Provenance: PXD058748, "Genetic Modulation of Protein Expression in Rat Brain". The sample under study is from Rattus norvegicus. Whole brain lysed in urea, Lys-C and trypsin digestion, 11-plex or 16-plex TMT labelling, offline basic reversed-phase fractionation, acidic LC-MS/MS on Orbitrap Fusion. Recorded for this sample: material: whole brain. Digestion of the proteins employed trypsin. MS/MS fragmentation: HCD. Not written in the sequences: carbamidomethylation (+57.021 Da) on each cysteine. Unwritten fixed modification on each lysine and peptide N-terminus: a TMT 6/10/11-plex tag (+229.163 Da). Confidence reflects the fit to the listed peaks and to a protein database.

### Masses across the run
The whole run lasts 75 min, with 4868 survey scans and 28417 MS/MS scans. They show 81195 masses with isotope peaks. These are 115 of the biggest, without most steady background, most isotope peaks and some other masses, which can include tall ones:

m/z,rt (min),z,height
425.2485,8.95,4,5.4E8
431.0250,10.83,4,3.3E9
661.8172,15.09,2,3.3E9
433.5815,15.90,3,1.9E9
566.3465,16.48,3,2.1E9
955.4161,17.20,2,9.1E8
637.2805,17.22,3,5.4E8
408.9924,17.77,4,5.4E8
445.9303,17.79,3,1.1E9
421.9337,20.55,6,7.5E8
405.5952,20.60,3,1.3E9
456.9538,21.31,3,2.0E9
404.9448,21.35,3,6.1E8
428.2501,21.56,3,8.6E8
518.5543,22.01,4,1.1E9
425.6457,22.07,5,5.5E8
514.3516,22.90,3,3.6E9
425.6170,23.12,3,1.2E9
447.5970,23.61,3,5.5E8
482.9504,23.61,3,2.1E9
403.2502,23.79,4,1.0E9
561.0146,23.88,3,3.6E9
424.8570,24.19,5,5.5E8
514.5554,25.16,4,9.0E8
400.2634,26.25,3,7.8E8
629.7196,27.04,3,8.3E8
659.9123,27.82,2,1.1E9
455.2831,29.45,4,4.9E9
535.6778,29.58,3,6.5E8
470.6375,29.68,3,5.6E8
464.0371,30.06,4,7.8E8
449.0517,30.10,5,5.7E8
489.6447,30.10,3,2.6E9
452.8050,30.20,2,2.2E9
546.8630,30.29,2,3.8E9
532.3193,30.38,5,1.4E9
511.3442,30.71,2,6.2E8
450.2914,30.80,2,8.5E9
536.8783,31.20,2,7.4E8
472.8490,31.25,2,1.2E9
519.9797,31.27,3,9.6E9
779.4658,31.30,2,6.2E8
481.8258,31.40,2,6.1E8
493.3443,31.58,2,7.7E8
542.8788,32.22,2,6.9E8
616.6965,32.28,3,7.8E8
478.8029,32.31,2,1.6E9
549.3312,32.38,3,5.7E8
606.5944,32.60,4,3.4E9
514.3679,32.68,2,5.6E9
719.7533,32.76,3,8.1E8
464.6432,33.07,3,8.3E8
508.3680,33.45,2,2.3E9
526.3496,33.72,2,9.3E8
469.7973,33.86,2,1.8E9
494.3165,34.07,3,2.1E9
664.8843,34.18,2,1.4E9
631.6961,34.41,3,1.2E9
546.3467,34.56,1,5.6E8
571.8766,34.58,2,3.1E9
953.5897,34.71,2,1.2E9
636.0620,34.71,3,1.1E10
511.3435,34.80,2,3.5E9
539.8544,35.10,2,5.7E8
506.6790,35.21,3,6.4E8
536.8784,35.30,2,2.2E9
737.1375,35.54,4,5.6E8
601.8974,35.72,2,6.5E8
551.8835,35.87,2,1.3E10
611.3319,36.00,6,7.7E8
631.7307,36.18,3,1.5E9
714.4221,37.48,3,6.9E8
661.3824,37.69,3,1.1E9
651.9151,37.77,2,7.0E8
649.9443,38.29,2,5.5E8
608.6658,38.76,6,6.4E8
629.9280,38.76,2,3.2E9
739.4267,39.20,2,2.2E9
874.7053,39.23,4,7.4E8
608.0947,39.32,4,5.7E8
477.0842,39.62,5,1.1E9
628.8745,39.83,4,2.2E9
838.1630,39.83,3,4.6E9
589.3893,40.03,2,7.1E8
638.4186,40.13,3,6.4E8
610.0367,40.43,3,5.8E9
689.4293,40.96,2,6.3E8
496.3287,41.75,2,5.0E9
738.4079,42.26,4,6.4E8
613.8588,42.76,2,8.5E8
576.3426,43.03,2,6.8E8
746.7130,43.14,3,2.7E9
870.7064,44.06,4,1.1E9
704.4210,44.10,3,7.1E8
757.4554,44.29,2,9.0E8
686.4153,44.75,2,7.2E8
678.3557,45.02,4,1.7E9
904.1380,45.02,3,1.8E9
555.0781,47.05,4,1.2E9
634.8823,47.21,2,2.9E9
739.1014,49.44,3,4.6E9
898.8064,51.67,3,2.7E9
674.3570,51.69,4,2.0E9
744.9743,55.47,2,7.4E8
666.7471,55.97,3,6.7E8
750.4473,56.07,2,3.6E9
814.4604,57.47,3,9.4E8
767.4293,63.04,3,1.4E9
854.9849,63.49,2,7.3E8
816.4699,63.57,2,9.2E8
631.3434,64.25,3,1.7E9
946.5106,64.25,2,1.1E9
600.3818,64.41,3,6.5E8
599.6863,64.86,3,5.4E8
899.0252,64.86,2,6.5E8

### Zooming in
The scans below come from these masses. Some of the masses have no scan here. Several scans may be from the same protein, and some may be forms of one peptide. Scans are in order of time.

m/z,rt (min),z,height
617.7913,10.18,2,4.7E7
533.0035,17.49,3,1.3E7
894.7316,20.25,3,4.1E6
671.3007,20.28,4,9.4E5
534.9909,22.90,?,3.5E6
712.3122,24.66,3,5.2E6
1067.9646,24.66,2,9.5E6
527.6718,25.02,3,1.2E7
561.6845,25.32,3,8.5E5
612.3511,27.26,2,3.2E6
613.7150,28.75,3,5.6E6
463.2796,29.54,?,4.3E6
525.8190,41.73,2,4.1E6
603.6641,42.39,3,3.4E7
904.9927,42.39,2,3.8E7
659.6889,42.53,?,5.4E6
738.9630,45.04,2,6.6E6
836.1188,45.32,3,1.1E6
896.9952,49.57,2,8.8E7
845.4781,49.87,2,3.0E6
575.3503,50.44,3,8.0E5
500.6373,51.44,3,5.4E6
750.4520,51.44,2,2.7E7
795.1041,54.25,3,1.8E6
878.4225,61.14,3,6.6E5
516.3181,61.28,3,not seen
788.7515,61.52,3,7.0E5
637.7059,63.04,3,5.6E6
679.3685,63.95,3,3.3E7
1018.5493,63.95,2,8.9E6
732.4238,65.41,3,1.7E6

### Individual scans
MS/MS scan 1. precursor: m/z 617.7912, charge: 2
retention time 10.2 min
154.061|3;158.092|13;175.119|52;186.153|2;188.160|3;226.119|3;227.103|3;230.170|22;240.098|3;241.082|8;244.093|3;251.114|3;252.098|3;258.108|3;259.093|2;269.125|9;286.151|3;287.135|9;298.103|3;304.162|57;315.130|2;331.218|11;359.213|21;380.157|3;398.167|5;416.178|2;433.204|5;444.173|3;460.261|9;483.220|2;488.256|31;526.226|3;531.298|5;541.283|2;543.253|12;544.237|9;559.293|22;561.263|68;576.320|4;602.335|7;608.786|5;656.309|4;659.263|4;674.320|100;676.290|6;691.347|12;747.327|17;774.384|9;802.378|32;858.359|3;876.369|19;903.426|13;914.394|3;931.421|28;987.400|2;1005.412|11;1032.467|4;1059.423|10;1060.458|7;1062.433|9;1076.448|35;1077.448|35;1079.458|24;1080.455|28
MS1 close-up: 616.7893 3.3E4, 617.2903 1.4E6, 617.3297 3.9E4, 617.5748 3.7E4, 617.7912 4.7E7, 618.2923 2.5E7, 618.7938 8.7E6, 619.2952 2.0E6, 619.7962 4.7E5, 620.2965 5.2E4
Peak labels:
mz,ion
175.119,y1
304.162,y2
433.204,y3
561.263,y4
676.290,y5
747.327,y6
876.369,y7
359.213,b1
488.256,b2
559.293,b3
674.320,b4
802.378,b5
931.421,b6
1060.458,b7
158.092,y1-NH3
286.151,y2-H2O
287.135,y2-NH3
416.178,y3-NH3
543.253,y4-H2O
544.237,y4-NH3
659.263,y5-NH3
858.359,y7-H2O
541.283,b3-H2O
656.309,b4-H2O
914.394,b6-NH3
331.218,a1
460.261,a2
531.298,a3
774.384,a5
903.426,a6
1032.467,a7
608.786,precursor-H2O++
240.098,internal QE-H2O
241.082,internal EE-H2O
244.093,internal DQ
258.108,internal QE
259.093,internal EE
315.130,internal ADQ
444.173,internal EADQ
230.170,tag ion
Candidate sequences:
- EEADQEER	confident
Source protein: Epsin 1 (Epn1, A0A8I6GJL1)

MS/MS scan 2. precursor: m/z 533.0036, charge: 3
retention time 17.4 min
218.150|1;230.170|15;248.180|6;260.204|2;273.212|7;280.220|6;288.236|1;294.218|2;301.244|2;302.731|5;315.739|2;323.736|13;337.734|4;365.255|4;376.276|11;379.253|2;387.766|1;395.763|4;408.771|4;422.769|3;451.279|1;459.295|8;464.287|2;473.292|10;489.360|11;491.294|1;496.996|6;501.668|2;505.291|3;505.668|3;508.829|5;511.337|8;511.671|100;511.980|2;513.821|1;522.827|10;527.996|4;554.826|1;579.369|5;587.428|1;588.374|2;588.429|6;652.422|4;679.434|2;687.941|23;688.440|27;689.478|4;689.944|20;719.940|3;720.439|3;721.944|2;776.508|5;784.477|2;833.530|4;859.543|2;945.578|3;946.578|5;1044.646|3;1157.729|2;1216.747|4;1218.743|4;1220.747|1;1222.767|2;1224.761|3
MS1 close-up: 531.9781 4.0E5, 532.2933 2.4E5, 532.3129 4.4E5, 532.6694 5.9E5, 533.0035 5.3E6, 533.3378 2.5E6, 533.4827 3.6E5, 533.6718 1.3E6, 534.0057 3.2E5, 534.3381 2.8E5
Peak labels:
mz,ion
376.276,y1
489.360,y2
588.429,y3
689.478,y4
776.508,y5
587.428,b1
294.218,b1++
337.734,b2++
505.291,b5++
554.826,b6++
859.543,y6-CH4SO
946.578,y7-CH4SO
945.578,b5-CH4SO
1044.646,b6-CH4SO
1157.729,b7-CH4SO
511.671,precursor-CH4SO+++
230.170,tag ion
Candidate sequences:
- KSM(ox)STVIK	tentative
- KSM(ox)STVLK	doubtful
Leucine and isoleucine cannot be told apart here.
Source protein: Plasma membrane calcium-transporting ATPase 2 (Atp2b2, P11506) (or a close relative)

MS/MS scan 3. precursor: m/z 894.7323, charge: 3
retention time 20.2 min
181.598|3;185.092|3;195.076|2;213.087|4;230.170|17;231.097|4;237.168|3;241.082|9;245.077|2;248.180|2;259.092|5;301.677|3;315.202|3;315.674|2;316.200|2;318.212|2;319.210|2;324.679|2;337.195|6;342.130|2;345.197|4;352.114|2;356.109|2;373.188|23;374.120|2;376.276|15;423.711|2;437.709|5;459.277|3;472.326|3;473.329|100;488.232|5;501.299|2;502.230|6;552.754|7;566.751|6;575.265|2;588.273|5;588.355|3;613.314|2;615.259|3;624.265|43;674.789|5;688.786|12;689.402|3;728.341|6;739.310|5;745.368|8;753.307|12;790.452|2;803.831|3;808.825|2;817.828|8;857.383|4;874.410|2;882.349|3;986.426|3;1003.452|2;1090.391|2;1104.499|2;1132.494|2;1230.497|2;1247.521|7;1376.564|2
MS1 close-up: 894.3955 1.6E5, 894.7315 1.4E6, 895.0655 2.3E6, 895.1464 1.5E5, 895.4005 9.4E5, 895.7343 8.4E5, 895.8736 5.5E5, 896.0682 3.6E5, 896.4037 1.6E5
Peak labels:
mz,ion
376.276,y1
473.329,y2
237.168,y2++
588.355,y3
689.402,y4
790.452,y5
345.197,b1
501.299,b2
315.674,b3++
745.368,b4
373.188,b4++
874.410,b5
437.709,b5++
1003.452,b6
502.230,b6++
1132.494,b7
566.751,b7++
1247.521,b8
624.265,b8++
1376.564,b9
688.786,b9++
753.307,b10++
817.828,b11++
882.349,b12++
613.314,b3-NH3
728.341,b4-NH3
857.383,b5-NH3
986.426,b6-NH3
1230.497,b8-NH3
615.259,b8-H2O++
808.825,b11-H2O++
1104.499,a7
185.092,internal DP-CO
213.087,internal DP
231.097,internal ET
241.082,internal EE-H2O
245.077,internal ED
259.092,internal EE
356.109,internal EDE-H2O
374.120,internal EDE
230.170,tag ion
Candidate sequences:
- DREDEEEDEEEEETTDPK	confident
Source protein: 1-phosphatidylinositol 4,5-bisphosphate phosphodiesterase (Plcb3, Q45QJ4)

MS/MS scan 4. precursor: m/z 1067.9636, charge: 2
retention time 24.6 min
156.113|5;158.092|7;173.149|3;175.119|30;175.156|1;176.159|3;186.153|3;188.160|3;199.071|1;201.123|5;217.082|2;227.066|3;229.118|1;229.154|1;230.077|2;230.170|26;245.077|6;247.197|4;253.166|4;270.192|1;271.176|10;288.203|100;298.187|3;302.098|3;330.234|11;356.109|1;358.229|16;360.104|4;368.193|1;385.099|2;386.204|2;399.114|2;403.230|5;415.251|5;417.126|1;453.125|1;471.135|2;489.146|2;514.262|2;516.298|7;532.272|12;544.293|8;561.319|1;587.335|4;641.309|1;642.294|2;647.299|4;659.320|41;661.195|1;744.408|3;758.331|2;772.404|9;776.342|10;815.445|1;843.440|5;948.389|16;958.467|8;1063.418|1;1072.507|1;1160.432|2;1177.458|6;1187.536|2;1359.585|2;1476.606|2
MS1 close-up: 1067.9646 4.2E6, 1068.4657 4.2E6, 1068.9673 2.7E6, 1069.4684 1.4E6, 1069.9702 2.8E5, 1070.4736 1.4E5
Peak labels:
mz,ion
175.119,y1
288.203,y2
403.230,y3
532.272,y4
647.299,y5
776.342,y6
948.389,y8
1063.418,y9
1177.458,y10
1476.606,y13
358.229,b1
415.251,b2
544.293,b3
659.320,b4
772.404,b5
843.440,b6
958.467,b7
1072.507,b8
1187.536,b9
1359.585,b11
158.092,y1-NH3
270.192,y2-H2O
271.176,y2-NH3
386.204,y3-NH3
514.262,y4-H2O
758.331,y6-H2O
1160.432,y10-NH3
641.309,b4-H2O
642.294,b4-NH3
330.234,a1
516.298,a3
744.408,a5
815.445,a6
201.123,internal DL-CO
217.082,internal ED-CO
227.066,internal ED-H2O
229.118,internal DL
230.077,internal DN
245.077,internal ED
302.098,internal GED
360.104,internal DED
417.126,internal DGDE
489.146,internal DEDE
230.170,tag ion
Candidate sequences:
- QGEDLADNDGDEDEDIR	confident
Source protein: Neuroligin-3 (Nlgn3, Q62889)

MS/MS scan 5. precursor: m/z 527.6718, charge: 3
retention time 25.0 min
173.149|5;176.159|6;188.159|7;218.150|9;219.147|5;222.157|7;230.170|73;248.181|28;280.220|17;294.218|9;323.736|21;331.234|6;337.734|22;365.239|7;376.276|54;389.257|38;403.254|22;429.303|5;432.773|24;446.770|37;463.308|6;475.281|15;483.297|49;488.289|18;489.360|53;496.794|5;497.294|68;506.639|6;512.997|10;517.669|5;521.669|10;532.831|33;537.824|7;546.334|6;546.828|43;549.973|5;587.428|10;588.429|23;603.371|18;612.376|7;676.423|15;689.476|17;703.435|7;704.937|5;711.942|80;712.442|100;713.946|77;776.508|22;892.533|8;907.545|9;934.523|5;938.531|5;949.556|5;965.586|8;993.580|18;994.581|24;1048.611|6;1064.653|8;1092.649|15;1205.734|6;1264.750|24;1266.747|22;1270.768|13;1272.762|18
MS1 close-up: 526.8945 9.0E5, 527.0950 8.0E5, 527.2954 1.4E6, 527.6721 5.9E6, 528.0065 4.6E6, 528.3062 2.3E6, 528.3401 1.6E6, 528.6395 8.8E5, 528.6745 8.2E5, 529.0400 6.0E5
Peak labels:
mz,ion
376.276,y1
489.360,y2
588.429,y3
689.476,y4
776.508,y5
907.545,y6
994.581,y7
587.428,b1
294.218,b1++
337.734,b2++
403.254,b3++
892.533,b4
446.770,b4++
993.580,b5
497.294,b5++
1092.649,b6
546.828,b6++
1205.734,b7
603.371,b7++
488.289,b5-H2O++
537.824,b6-H2O++
965.586,a5
1064.653,a6
521.669,precursor-H2O+++
230.170,tag ion
Candidate sequences:
- KSMSTVIK	tentative
- KSMSTVLK	tentative
Leucine and isoleucine cannot be told apart here.
Source protein: Plasma membrane calcium-transporting ATPase 2 (Atp2b2, P11506) (or a close relative)

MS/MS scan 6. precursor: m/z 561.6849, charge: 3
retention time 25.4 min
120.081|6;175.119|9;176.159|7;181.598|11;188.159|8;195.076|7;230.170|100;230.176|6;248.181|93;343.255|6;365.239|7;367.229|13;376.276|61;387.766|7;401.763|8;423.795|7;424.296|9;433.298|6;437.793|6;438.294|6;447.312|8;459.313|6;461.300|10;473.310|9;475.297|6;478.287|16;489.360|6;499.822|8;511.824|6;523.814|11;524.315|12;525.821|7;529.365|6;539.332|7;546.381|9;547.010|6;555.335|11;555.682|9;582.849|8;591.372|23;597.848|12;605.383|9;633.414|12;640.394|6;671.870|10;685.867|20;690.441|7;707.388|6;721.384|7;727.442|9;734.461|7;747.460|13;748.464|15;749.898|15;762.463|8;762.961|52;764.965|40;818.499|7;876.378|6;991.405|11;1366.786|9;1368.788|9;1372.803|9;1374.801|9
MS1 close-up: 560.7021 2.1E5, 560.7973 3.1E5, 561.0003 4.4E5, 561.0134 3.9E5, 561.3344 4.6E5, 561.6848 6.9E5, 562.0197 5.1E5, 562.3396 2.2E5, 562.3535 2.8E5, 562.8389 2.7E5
Peak labels:
mz,ion
376.276,y1
489.360,y2
546.381,y3
633.414,y4
734.461,y5
401.763,b4++
475.297,b5++
525.821,b6++
597.848,b8++
555.682,precursor-H2O+++
120.081,imm(F)
230.170,tag ion
Candidate sequences:
- GKGTFTSGLK	confident
Source protein: Succinate--CoA ligase [ADP-forming] subunit beta, mitochondrial (Sucla2, A0A8I6A1U8)

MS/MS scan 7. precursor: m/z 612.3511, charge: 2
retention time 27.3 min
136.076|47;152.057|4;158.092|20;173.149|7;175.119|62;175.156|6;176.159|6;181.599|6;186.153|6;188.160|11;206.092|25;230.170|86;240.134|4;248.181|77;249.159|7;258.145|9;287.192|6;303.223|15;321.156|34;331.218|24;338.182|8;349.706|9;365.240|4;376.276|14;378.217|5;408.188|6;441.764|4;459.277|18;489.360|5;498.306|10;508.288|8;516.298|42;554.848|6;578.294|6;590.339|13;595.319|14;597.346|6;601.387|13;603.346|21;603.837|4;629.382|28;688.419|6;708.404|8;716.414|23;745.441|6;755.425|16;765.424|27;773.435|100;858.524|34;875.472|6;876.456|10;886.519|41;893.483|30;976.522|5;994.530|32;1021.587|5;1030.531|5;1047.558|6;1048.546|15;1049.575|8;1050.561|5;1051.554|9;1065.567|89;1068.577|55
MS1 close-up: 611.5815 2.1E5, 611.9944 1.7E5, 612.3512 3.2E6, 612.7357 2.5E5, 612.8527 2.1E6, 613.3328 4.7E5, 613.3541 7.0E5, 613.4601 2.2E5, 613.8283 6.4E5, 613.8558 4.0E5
Peak labels:
mz,ion
175.119,y1
338.182,y2
508.288,y4
595.319,y5
708.404,y6
765.424,y7
893.483,y8
331.218,b1
459.277,b2
516.298,b3
629.382,b4
716.414,b5
773.435,b6
886.519,b7
1049.575,b8
158.092,y1-NH3
321.156,y2-NH3
578.294,y5-NH3
875.472,y8-H2O
876.456,y8-NH3
755.425,b6-H2O
303.223,a1
601.387,a4
688.419,a5
745.441,a6
858.524,a7
1021.587,a8
603.346,precursor-H2O++
603.837,precursor-NH3++
240.134,internal GLS-H2O
258.145,internal GLS
136.076,imm(Y)
230.170,tag ion
Candidate sequences:
- TQGLSGLYR	confident
Source protein: Mitochondrial glutamate carrier 2 (Slc25a18, Q505J6)

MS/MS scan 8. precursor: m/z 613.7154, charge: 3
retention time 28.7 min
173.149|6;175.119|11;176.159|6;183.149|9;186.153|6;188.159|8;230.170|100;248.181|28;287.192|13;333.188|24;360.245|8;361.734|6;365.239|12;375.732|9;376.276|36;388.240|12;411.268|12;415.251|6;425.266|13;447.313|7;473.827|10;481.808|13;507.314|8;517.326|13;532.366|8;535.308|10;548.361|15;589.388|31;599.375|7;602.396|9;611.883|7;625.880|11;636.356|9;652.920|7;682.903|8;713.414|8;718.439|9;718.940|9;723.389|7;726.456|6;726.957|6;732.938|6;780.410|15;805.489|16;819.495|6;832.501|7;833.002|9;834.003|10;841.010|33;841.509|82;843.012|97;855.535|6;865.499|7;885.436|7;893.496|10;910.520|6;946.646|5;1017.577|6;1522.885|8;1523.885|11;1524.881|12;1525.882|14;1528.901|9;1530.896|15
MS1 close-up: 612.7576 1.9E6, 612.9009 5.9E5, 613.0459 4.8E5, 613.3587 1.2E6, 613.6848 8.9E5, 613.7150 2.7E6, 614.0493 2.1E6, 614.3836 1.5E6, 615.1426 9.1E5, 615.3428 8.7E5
Peak labels:
mz,ion
376.276,y1
532.366,y3
589.388,y4
946.646,y5
473.827,y5++
602.396,y8++
652.920,y9++
726.456,y10++
287.192,b1
388.240,b2
535.308,b3
636.356,b4
723.389,b5
780.410,b6
893.496,b7
625.880,b8++
682.903,b10++
360.245,a2
507.314,a3
865.499,a7
230.170,tag ion
726.957,y10++ isotope
Candidate sequences:
- GTFTSGLKGGVK	confident
Source protein: Succinate--CoA ligase [ADP-forming] subunit beta, mitochondrial (Sucla2, A0A8I6A1U8)

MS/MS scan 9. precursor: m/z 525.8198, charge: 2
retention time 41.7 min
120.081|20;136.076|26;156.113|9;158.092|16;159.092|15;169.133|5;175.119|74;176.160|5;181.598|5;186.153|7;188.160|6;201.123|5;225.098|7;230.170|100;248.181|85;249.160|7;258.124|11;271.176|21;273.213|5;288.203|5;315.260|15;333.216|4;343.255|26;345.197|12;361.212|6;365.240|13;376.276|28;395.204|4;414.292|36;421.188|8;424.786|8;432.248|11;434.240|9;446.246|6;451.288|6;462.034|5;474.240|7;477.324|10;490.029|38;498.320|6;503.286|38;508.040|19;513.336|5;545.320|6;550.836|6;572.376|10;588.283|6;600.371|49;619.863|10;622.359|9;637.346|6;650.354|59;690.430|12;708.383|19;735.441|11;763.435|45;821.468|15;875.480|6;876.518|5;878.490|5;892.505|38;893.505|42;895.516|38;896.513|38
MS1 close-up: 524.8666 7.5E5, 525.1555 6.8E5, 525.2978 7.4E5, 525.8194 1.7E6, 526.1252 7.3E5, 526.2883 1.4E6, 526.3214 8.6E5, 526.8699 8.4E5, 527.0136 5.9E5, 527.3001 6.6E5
Peak labels:
mz,ion
175.119,y1
288.203,y2
690.430,y6
361.212,b1
432.248,b2
503.286,b3
650.354,b4
763.435,b5
876.518,b6
158.092,y1-NH3
271.176,y2-NH3
333.216,a1
622.359,a4
735.441,a5
120.081,imm(F)
230.170,tag ion
Candidate sequences:
- MAAFILR	fairly confident
Source protein: Beta-glucuronidase (Gusb, P06760)

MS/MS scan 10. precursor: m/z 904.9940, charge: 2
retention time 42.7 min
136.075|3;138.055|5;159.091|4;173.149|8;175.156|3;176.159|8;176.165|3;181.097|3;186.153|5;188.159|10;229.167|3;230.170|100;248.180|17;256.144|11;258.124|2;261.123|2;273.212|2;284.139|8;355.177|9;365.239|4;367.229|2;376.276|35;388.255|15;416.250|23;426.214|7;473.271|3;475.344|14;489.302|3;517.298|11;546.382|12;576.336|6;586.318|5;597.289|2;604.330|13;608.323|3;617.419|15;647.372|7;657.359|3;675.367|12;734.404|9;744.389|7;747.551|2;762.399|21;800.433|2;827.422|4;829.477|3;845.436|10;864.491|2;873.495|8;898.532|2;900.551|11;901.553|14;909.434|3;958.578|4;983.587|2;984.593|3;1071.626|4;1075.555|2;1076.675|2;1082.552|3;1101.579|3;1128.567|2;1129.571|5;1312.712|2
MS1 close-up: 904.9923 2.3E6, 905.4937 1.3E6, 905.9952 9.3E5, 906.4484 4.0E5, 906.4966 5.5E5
Peak labels:
mz,ion
376.276,y1
475.344,y2
546.382,y3
617.419,y4
900.551,y6
416.250,b1
517.298,b2
604.330,b3
675.367,b4
762.399,b5
909.434,b6
983.587,y7-CH4SO
586.318,b3-H2O
657.359,b4-H2O
744.389,b5-H2O
845.436,b6-CH4SO
1128.567,b8-CH4SO
388.255,a1
489.302,a2
576.336,a3
647.372,a4
734.404,a5
256.144,internal PW-CO
258.124,internal WA
284.139,internal PW
355.177,internal PWA
426.214,internal PWAA
159.091,imm(W)
230.170,tag ion
Candidate sequences:
- WTSASM(ox)PWAAVK	confident
Source protein: Isoaspartyl peptidase/L-asparaginase (Asrgl1, Q8VI04)

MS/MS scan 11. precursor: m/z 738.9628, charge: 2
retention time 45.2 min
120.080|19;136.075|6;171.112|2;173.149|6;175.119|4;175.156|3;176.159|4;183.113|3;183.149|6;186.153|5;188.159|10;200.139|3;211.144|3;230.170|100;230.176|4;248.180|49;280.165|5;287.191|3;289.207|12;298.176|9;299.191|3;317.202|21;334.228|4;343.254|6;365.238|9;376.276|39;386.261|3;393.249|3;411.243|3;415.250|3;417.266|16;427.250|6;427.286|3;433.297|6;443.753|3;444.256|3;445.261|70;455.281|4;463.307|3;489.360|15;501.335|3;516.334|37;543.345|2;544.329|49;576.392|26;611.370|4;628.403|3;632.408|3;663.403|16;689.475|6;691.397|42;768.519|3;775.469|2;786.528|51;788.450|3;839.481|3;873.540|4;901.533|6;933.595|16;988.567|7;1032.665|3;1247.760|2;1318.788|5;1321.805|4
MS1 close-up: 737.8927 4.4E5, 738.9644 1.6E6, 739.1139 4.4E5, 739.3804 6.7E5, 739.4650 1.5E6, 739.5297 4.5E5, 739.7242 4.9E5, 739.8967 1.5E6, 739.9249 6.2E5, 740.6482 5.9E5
Peak labels:
mz,ion
376.276,y1
489.360,y2
576.392,y3
689.475,y4
786.528,y5
933.595,y6
1032.665,y7
317.202,b1
445.261,b2
544.329,b3
691.397,b4
788.450,b5
901.533,b6
988.567,b7
768.519,y5-H2O
427.250,b2-H2O
289.207,a1
417.266,a2
516.334,a3
663.403,a4
873.540,a6
183.149,internal PL-CO
211.144,internal PL
280.165,internal PLS-H2O
298.176,internal PLS
120.080,imm(F)
230.170,tag ion
Candidate sequences:
- SQVFPLSLK	confident
Source protein: Plexin-D1 (Plxnd1, D4AA77)

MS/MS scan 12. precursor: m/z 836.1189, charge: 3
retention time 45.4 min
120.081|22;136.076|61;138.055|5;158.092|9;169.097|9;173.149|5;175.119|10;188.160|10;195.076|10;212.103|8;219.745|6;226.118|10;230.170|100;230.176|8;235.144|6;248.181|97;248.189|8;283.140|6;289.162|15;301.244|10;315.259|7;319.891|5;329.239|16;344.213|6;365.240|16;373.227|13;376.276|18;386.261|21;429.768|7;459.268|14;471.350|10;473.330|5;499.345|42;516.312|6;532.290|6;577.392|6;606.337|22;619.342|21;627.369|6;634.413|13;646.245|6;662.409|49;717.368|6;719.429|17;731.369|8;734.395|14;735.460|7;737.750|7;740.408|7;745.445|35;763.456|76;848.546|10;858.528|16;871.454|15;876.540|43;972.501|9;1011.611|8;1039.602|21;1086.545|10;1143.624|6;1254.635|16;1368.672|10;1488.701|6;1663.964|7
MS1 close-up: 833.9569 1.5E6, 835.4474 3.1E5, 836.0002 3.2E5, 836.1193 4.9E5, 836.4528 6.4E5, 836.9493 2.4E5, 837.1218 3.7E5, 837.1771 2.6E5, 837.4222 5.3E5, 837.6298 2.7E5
Peak labels:
mz,ion
175.119,y1
289.162,y3
459.268,y5
606.337,y6
734.395,y7
871.454,y8
972.501,y9
1086.545,y10
1254.635,y12
1368.672,y13
329.239,b1
386.261,b2
499.345,b3
662.409,b4
763.456,b5
876.540,b6
1039.602,b7
158.092,y1-NH3
717.368,y7-NH3
745.445,b5-H2O
858.528,b6-H2O
301.244,a1
471.350,a3
634.413,a4
735.460,a5
848.546,a6
1011.611,a7
169.097,internal PA
212.103,internal NP
283.140,internal NPA
120.081,imm(F)
136.076,imm(Y)
230.170,tag ion
Candidate sequences:
- VGLYTIYVNPANTHQFAVGGR	confident
Source protein: DDB1- and CUL4-associated factor 8 (Dcaf8, Q5U2M6)

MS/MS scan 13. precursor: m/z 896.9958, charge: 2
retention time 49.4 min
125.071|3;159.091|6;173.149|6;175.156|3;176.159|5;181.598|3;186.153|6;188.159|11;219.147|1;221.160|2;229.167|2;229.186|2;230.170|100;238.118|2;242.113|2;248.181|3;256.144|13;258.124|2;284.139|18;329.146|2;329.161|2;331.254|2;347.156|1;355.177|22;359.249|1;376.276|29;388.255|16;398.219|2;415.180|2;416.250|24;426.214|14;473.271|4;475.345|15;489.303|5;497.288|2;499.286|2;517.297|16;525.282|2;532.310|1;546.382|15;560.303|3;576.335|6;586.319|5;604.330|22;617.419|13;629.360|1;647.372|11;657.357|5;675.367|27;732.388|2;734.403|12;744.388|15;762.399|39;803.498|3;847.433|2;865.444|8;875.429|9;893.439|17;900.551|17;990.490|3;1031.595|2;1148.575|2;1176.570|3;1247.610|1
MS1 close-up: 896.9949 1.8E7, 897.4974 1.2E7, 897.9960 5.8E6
Against scan 10, this peptide measures about 16.00 Da lighter. Shared peaks include scan 10's b3, b4, b5, y1, y2, y3, y4 and y6. Moved by the same mass: scan 10's b6 to 893.439.
Peak labels:
mz,ion
376.276,y1
475.345,y2
546.382,y3
617.419,y4
803.498,y5
900.551,y6
1031.595,y7
416.250,b1
517.297,b2
604.330,b3
675.367,b4
762.399,b5
893.439,b6
990.490,b7
1176.570,b8
1247.610,b9
359.249,y1-NH3
499.286,b2-H2O
586.319,b3-H2O
657.357,b4-H2O
744.388,b5-H2O
875.429,b6-H2O
388.255,a1
489.303,a2
576.335,a3
647.372,a4
734.403,a5
865.444,a6
1148.575,a8
256.144,internal PW-CO
258.124,internal WA
284.139,internal PW
329.161,internal WAA
347.156,internal TSAS
355.177,internal PWA
415.180,internal MPW
426.214,internal PWAA
525.282,internal PWAAV
159.091,imm(W)
230.170,tag ion
Candidate sequences:
- WTSASMPWAAVK	confident
Source protein: Isoaspartyl peptidase/L-asparaginase (Asrgl1, Q8VI04)

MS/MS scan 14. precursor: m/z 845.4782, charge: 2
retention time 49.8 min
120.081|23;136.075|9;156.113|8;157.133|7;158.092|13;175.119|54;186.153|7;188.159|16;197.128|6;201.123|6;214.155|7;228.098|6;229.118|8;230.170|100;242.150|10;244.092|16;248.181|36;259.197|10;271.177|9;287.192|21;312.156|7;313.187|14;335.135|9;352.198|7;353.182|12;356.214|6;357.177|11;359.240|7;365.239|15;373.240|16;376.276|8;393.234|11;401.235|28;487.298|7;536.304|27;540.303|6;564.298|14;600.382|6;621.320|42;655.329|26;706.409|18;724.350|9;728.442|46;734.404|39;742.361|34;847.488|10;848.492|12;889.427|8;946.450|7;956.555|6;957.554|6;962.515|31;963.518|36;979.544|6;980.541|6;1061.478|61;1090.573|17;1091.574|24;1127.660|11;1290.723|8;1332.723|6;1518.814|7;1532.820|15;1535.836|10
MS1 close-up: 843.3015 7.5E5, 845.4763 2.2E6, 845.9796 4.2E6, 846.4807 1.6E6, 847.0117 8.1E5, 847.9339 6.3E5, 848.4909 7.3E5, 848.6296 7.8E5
Peak labels:
mz,ion
175.119,y1
359.240,y3
487.298,y4
600.382,y5
728.442,y6
956.555,y8
287.192,b1
401.235,b2
564.298,b3
621.320,b4
734.404,b5
847.488,b6
962.515,b7
1090.573,b8
158.092,y1-NH3
271.177,y2-NH3
356.214,y6-NH3++
259.197,a1
373.240,a2
536.304,a3
706.409,a5
313.187,internal IQA
335.135,internal NYG
357.177,internal LDQ
136.075,imm(Y)
230.170,tag ion
957.554,y8 isotope
963.518,b7 isotope
Candidate sequences:
- GNYGLLDQIQALR	confident
Source protein: Neuroligin-3 (Nlgn3, Q62889) (or a close relative)

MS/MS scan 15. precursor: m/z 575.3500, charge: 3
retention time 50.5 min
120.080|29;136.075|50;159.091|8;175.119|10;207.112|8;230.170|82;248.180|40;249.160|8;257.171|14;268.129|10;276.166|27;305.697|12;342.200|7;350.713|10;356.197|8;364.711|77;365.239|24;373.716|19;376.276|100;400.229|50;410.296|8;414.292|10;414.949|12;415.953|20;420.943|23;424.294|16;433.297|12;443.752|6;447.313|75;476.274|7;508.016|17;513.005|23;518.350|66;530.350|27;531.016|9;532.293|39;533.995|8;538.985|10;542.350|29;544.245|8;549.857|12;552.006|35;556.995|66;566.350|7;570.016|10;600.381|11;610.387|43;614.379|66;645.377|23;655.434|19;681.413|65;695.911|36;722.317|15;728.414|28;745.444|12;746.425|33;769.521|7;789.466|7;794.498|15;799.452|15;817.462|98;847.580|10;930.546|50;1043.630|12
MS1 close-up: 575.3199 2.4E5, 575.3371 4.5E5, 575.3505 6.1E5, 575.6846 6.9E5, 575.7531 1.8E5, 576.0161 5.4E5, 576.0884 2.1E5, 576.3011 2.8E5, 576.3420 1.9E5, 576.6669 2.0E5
Peak labels:
mz,ion
376.276,y1
447.313,y2
518.350,y3
681.413,y4
794.498,y5
532.293,b3
645.377,b4
746.425,b5
817.462,b6
930.546,b7
1043.630,b8
695.911,y11-NH3++
728.414,b5-H2O
799.452,b6-H2O
789.466,a6
136.075,imm(Y)
230.170,tag ion
Candidate sequences:
- SSQLTALLYAAK	confident
Source protein: Ankyrin repeat domain-containing protein 16 (Ankrd16, Q499M5)

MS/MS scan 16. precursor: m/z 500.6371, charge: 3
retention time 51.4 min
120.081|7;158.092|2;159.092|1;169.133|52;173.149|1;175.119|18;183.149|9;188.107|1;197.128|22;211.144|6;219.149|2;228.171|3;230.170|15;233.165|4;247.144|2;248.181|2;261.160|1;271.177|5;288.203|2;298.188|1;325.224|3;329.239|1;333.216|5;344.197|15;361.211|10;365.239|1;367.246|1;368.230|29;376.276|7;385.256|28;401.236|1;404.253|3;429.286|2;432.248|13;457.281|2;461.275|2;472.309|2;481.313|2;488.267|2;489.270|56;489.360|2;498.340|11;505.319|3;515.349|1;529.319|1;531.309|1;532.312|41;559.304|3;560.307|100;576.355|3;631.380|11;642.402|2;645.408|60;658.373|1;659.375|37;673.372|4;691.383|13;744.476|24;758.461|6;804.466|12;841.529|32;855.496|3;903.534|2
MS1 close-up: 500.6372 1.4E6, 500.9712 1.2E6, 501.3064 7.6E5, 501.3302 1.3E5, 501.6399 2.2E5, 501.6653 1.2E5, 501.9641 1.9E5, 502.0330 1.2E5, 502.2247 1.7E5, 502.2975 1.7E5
Peak labels:
mz,ion
175.119,y1
288.203,y2
385.256,y3
498.340,y4
645.408,y5
744.476,y6
841.529,y7
361.211,b1
432.248,b2
489.270,b3
560.307,b4
659.375,b5
855.496,b7
158.092,y1-NH3
271.177,y2-NH3
367.246,y3-H2O
368.230,y3-NH3
481.313,y4-NH3
333.216,a1
404.253,a2
461.275,a3
532.312,a4
631.380,a5
169.133,internal VP-CO
183.149,internal IP-CO
197.128,internal VP
211.144,internal IP
219.149,internal VF-CO
233.165,internal FI-CO
247.144,internal VF
261.160,internal FI
344.197,internal PVF
457.281,internal PVFI
120.081,imm(F)
230.170,tag ion
Candidate sequences:
- MAGAVPVFIPLR	confident
Source protein: Kynurenine--oxoglutarate transaminase 3 (Kyat3, Q58FK9)

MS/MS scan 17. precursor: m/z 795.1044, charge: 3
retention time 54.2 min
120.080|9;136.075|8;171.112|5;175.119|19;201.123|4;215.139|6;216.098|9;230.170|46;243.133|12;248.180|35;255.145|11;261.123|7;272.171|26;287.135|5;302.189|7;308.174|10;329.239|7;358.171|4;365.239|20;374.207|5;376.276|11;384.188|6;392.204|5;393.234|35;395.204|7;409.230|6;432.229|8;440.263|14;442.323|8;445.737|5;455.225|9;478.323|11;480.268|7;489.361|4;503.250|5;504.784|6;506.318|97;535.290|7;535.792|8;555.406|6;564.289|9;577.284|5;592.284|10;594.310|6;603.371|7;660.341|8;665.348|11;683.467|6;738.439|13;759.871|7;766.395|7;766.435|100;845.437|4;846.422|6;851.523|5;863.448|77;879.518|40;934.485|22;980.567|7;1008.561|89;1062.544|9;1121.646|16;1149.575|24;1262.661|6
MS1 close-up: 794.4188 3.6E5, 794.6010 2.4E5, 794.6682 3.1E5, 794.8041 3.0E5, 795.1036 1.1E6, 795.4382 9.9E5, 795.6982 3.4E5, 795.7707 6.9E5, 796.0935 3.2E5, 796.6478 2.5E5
Peak labels:
mz,ion
175.119,y1
272.171,y2
409.230,y3
480.268,y4
594.310,y5
665.348,y6
766.395,y7
863.448,y8
432.229,y8++
934.485,y9
1062.544,y10
1149.575,y11
1262.661,y12
393.234,b1
506.318,b2
603.371,b3
766.435,b4
879.518,b5
1008.561,b6
1121.646,b7
255.145,y2-NH3
392.204,y3-NH3
577.284,y5-NH3
845.437,y8-H2O
846.422,y8-NH3
365.239,a1
478.323,a2
738.439,a4
851.523,a5
980.567,a6
201.123,internal LS
215.139,internal LE-CO
216.098,internal SQ
243.133,internal LE
261.123,internal PY
287.135,internal SQA
358.171,internal TANA
374.207,internal LPY
384.188,internal SQAP
455.225,internal PTANA
503.250,internal PYLE
592.284,internal PTANAH
136.075,imm(Y)
230.170,tag ion
Candidate sequences:
- YLPYLELLSQAPTANAHPR	confident
Source protein: Receptor-type tyrosine-protein phosphatase N2 (Ptprn2, Q63475)

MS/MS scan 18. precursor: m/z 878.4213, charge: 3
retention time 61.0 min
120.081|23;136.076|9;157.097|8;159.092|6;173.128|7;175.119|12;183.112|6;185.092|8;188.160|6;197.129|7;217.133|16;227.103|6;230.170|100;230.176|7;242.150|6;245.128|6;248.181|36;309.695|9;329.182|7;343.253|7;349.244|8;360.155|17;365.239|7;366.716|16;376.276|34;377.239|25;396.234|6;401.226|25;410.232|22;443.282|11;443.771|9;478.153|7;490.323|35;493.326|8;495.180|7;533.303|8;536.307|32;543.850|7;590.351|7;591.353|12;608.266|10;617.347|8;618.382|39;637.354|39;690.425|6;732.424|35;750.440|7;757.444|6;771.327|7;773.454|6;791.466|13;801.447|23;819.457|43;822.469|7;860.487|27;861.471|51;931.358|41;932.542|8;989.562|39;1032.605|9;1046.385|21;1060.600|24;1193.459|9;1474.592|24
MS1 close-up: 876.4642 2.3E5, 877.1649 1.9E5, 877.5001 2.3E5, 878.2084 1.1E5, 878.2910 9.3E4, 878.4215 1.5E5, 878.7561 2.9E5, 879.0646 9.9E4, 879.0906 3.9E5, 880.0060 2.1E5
Peak labels:
mz,ion
175.119,y1
495.180,y3
608.266,y4
771.327,y5
931.358,y6
1046.385,y7
1193.459,y8
1474.592,y11
377.239,b1
490.323,b2
618.382,b3
732.424,b4
819.457,b5
932.542,b6
989.562,b7
1060.600,b8
478.153,y3-NH3
801.447,b5-H2O
349.244,a1
791.466,a5
1032.605,a8
157.097,internal PS-CO
185.092,internal PS
197.129,internal VP
217.133,internal PF-CO
242.150,internal LQ
245.128,internal PF
329.182,internal SLGA
360.155,internal PFD
120.081,imm(F)
136.076,imm(Y)
230.170,tag ion
Candidate sequences:
- FLQNSLGAVPSPFDCYLCCR	confident
Source protein: Cystathionine gamma-lyase (Cth, P18757)

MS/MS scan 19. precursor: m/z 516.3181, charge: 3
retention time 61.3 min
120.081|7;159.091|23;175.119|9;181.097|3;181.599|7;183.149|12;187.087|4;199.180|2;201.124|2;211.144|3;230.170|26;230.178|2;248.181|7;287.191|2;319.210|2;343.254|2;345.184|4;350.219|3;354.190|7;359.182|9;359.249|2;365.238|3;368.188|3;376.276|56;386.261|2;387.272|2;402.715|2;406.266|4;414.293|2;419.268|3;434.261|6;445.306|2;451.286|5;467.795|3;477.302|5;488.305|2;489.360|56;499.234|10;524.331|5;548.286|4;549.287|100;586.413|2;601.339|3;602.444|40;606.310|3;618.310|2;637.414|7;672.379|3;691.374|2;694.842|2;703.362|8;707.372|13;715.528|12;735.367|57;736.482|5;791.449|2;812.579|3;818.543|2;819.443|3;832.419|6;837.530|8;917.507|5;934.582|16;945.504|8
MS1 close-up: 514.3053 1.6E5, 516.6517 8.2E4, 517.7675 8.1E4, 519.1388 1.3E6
Peak labels:
mz,ion
376.276,y1
489.360,y2
602.444,y3
715.528,y4
812.579,y5
287.191,b1
434.261,b2
549.287,b3
735.367,b4
832.419,b5
945.504,b6
359.249,y1-NH3
406.266,a2
707.372,a4
917.507,a6
183.149,internal PL-CO
211.144,internal PL
120.081,imm(F)
159.091,imm(W)
230.170,tag ion
Candidate sequences:
- GFDWPLLIK	confident
Source protein: Beta-glucuronidase (Gusb, P06760)

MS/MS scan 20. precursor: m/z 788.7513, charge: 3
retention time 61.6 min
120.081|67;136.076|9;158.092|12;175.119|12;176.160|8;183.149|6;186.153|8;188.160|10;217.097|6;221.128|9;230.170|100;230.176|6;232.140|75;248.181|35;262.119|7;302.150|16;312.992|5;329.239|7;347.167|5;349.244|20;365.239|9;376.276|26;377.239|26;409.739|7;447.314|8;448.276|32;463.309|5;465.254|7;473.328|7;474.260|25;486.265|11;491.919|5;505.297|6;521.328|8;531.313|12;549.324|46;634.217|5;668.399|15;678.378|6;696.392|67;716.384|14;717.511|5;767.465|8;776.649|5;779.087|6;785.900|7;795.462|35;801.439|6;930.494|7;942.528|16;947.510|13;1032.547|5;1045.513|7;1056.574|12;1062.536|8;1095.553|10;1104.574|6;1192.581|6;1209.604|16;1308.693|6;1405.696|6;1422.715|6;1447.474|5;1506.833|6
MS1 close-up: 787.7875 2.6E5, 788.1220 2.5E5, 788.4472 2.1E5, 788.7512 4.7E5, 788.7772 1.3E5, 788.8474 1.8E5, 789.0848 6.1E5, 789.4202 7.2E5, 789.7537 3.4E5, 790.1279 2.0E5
Peak labels:
mz,ion
175.119,y1
232.140,y2
347.167,y3
409.739,y5++
947.510,y6
474.260,y6++
1062.536,y7
1209.604,y8
1422.715,y10
377.239,b1
448.276,b2
549.324,b3
696.392,b4
795.462,b5
942.528,b6
1056.574,b7
158.092,y1-NH3
801.439,y5-NH3
930.494,y6-NH3
465.254,y6-H2O++
1045.513,y7-NH3
1192.581,y8-NH3
1405.696,y10-NH3
531.313,b3-H2O
678.378,b4-H2O
349.244,a1
521.328,a3
668.399,a4
767.465,a5
262.119,internal FN
120.081,imm(F)
230.170,tag ion
Candidate sequences:
- FATFVFNVFDENKDGR	confident
Source protein: Neuronal calcium sensor 1 (Ncs1, P62168)

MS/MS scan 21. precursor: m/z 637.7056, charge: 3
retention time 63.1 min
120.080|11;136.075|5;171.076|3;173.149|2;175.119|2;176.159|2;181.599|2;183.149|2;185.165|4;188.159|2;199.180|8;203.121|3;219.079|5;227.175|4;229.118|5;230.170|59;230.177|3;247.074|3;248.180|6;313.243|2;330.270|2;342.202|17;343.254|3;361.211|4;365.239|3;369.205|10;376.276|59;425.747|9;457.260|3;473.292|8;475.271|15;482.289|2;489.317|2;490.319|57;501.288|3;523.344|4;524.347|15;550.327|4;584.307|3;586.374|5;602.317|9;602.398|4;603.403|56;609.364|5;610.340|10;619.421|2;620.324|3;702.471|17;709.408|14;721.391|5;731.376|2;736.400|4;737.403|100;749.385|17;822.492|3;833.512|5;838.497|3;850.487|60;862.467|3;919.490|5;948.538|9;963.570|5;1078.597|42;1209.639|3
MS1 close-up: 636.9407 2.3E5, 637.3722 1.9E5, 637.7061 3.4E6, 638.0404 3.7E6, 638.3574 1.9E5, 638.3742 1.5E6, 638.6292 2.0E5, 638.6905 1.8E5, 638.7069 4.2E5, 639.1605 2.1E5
Peak labels:
mz,ion
376.276,y1
490.319,y2
603.403,y3
702.471,y4
833.512,y5
948.538,y6
475.271,b3
737.403,b5
850.487,b6
963.570,b7
1078.597,b8
1209.639,b9
473.292,y2-NH3
586.374,y3-NH3
457.260,b3-H2O
620.324,b4-H2O
709.408,a5
822.492,a6
199.180,internal LI-CO
219.079,internal DM-CO
227.175,internal LI
229.118,internal ID
247.074,internal DM
342.202,internal LID
136.075,imm(Y)
230.170,tag ion
Candidate sequences:
- SGTYVLIDMVLNK	confident
Source protein: Receptor-type tyrosine-protein phosphatase N2 (Ptprn2, Q63475)

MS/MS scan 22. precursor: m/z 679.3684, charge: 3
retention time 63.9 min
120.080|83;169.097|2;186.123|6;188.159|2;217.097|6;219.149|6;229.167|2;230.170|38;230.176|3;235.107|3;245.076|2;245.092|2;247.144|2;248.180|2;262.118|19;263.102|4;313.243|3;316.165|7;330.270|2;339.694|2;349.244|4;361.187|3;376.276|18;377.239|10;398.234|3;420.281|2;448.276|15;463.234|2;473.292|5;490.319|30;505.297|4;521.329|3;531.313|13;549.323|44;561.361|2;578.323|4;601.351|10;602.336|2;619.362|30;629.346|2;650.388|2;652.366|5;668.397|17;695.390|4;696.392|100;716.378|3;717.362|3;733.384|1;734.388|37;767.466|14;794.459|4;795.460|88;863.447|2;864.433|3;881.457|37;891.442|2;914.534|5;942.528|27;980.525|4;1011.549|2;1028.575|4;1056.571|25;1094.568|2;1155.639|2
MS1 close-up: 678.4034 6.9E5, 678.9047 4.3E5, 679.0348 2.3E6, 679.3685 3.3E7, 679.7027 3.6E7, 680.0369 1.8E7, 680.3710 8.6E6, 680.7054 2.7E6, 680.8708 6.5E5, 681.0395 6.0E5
Against scan 20, the neutral mass is about 328.15 Da lighter. The peaks in common include scan 20's b1, b2, b3, b4, b5, b6 and b7. Moved by the same mass: scan 20's y6 to 619.362 (y3 here), y7 to 734.388 (y4 here), y8 to 881.457 (y5 here), y10 to 1094.568 (y7 here).
Peak labels:
mz,ion
376.276,y1
490.319,y2
619.362,y3
734.388,y4
881.457,y5
980.525,y6
1094.568,y7
377.239,b1
448.276,b2
549.323,b3
696.392,b4
795.460,b5
942.528,b6
1056.571,b7
1155.639,b8
473.292,y2-NH3
601.351,y3-H2O
602.336,y3-NH3
716.378,y4-H2O
717.362,y4-NH3
863.447,y5-H2O
864.433,y5-NH3
531.313,b3-H2O
349.244,a1
420.281,a2
521.329,a3
668.397,a4
767.466,a5
914.534,a6
1028.575,a7
219.149,internal FV-CO
235.107,internal FD-CO
245.076,internal DE
247.144,internal FV
262.118,internal FN
263.102,internal FD
361.187,internal VFN
120.080,imm(F)
230.170,tag ion
Candidate sequences:
- FATFVFNVFDENK	confident
Source protein: Neuronal calcium sensor 1 (Ncs1, P62168)

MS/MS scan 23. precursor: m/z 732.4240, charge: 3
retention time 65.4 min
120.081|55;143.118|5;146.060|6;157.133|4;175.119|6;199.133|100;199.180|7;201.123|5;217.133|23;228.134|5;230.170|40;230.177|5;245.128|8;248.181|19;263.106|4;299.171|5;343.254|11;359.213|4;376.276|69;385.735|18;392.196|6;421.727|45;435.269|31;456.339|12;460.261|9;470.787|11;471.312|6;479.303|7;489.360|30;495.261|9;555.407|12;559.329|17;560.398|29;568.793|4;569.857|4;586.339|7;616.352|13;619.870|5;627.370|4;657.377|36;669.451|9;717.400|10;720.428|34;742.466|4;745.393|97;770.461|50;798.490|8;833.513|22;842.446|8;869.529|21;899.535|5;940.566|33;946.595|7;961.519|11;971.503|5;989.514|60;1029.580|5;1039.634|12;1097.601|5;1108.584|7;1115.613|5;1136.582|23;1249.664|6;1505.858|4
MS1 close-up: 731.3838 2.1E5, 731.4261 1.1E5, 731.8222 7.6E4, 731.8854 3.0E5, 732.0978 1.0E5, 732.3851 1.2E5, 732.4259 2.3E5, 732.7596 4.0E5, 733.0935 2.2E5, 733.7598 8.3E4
Peak labels:
mz,ion
376.276,y1
489.360,y2
560.398,y3
720.428,y4
833.513,y5
946.595,y6
359.213,b1
460.261,b2
559.329,b3
616.352,b4
745.393,b5
842.446,b6
989.514,b7
1136.582,b8
1249.664,b9
971.503,b7-H2O
717.400,a5
961.519,a7
1108.584,a8
201.123,internal TV
217.133,internal PF-CO
245.128,internal PF
392.196,internal PFF
120.081,imm(F)
230.170,tag ion
Candidate sequences:
- ETVGEPFFLLLCAIK	confident
Source protein: Plexin-D1 (Plxnd1, D4AA77)

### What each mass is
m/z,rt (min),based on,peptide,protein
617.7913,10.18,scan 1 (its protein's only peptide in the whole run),EEADQEER,Epn1 (rests on one peptide)
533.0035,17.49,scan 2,KSM(ox)STVIK (I or L uncertain),Atp2b2 (or a close relative)
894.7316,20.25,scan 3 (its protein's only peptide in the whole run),DREDEEEDEEEEETTDPK,Plcb3 (rests on one peptide)
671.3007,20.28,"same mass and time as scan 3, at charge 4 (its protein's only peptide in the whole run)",DREDEEEDEEEEETTDPK,Plcb3 (rests on one peptide)
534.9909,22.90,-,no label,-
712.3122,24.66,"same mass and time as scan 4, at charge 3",QGEDLADNDGDEDEDIR,Nlgn3
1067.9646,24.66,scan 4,QGEDLADNDGDEDEDIR,Nlgn3
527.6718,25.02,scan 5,KSMSTVIK (I or L uncertain),Atp2b2 (or a close relative)
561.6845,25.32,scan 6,GKGTFTSGLK,Sucla2
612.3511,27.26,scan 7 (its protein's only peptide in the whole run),TQGLSGLYR,Slc25a18 (rests on one peptide)
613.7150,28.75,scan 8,GTFTSGLKGGVK,Sucla2
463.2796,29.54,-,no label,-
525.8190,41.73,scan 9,MAAFILR,Gusb
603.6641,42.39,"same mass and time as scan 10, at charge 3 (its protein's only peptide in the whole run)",WTSASM(ox)PWAAVK,Asrgl1 (rests on one peptide)
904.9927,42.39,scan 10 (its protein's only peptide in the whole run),WTSASM(ox)PWAAVK,Asrgl1 (rests on one peptide)
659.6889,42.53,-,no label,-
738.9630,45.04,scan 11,SQVFPLSLK,Plxnd1
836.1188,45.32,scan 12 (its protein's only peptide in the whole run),VGLYTIYVNPANTHQFAVGGR,Dcaf8 (rests on one peptide)
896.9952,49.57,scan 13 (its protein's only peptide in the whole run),WTSASMPWAAVK,Asrgl1 (rests on one peptide)
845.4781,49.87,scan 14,GNYGLLDQIQALR,Nlgn3 (or a close relative)
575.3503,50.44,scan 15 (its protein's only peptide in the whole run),SSQLTALLYAAK,Ankrd16 (rests on one peptide)
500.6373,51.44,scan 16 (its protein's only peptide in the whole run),MAGAVPVFIPLR,Kyat3 (rests on one peptide)
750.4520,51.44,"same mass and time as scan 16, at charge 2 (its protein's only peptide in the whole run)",MAGAVPVFIPLR,Kyat3 (rests on one peptide)
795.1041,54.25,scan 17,YLPYLELLSQAPTANAHPR,Ptprn2
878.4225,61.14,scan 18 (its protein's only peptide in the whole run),FLQNSLGAVPSPFDCYLCCR,Cth (rests on one peptide)
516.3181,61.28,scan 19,GFDWPLLIK,Gusb
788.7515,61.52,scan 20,FATFVFNVFDENKDGR,Ncs1
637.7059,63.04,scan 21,SGTYVLIDMVLNK,Ptprn2
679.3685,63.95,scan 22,FATFVFNVFDENK,Ncs1
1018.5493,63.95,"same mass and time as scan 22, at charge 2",FATFVFNVFDENK,Ncs1
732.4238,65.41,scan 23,ETVGEPFFLLLCAIK,Plxnd1

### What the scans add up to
- Scans 4 and 14: 2 peptides of Neuroligin-3 (Nlgn3, Q62889). These scans cover residues 179-195 and 254-266 of its 848 residues. 1 of the peptides could also come from a close relative.
- Scans 6 and 8: 2 peptides of Succinate--CoA ligase [ADP-forming] subunit beta, mitochondrial (Sucla2, A0A8I6A1U8). These scans cover residues 109-122 of its 451 residues.
- Scans 9 and 19: 2 peptides of Beta-glucuronidase (Gusb, P06760). These scans cover residues 356-364 and 613-619 of its 648 residues.
- Scans 11 and 23: 2 peptides of Plexin-D1 (Plxnd1, D4AA77). These scans cover residues 892-900 and 1579-1593 of its 1996 residues.
- Scans 17 and 21: 2 peptides of Receptor-type tyrosine-protein phosphatase N2 (Ptprn2, Q63475). These scans cover residues 153-171 and 941-953 of its 1004 residues.
- Scans 20 and 22: 2 peptides of Neuronal calcium sensor 1 (Ncs1, P62168). These scans cover residues 64-79 of its 190 residues.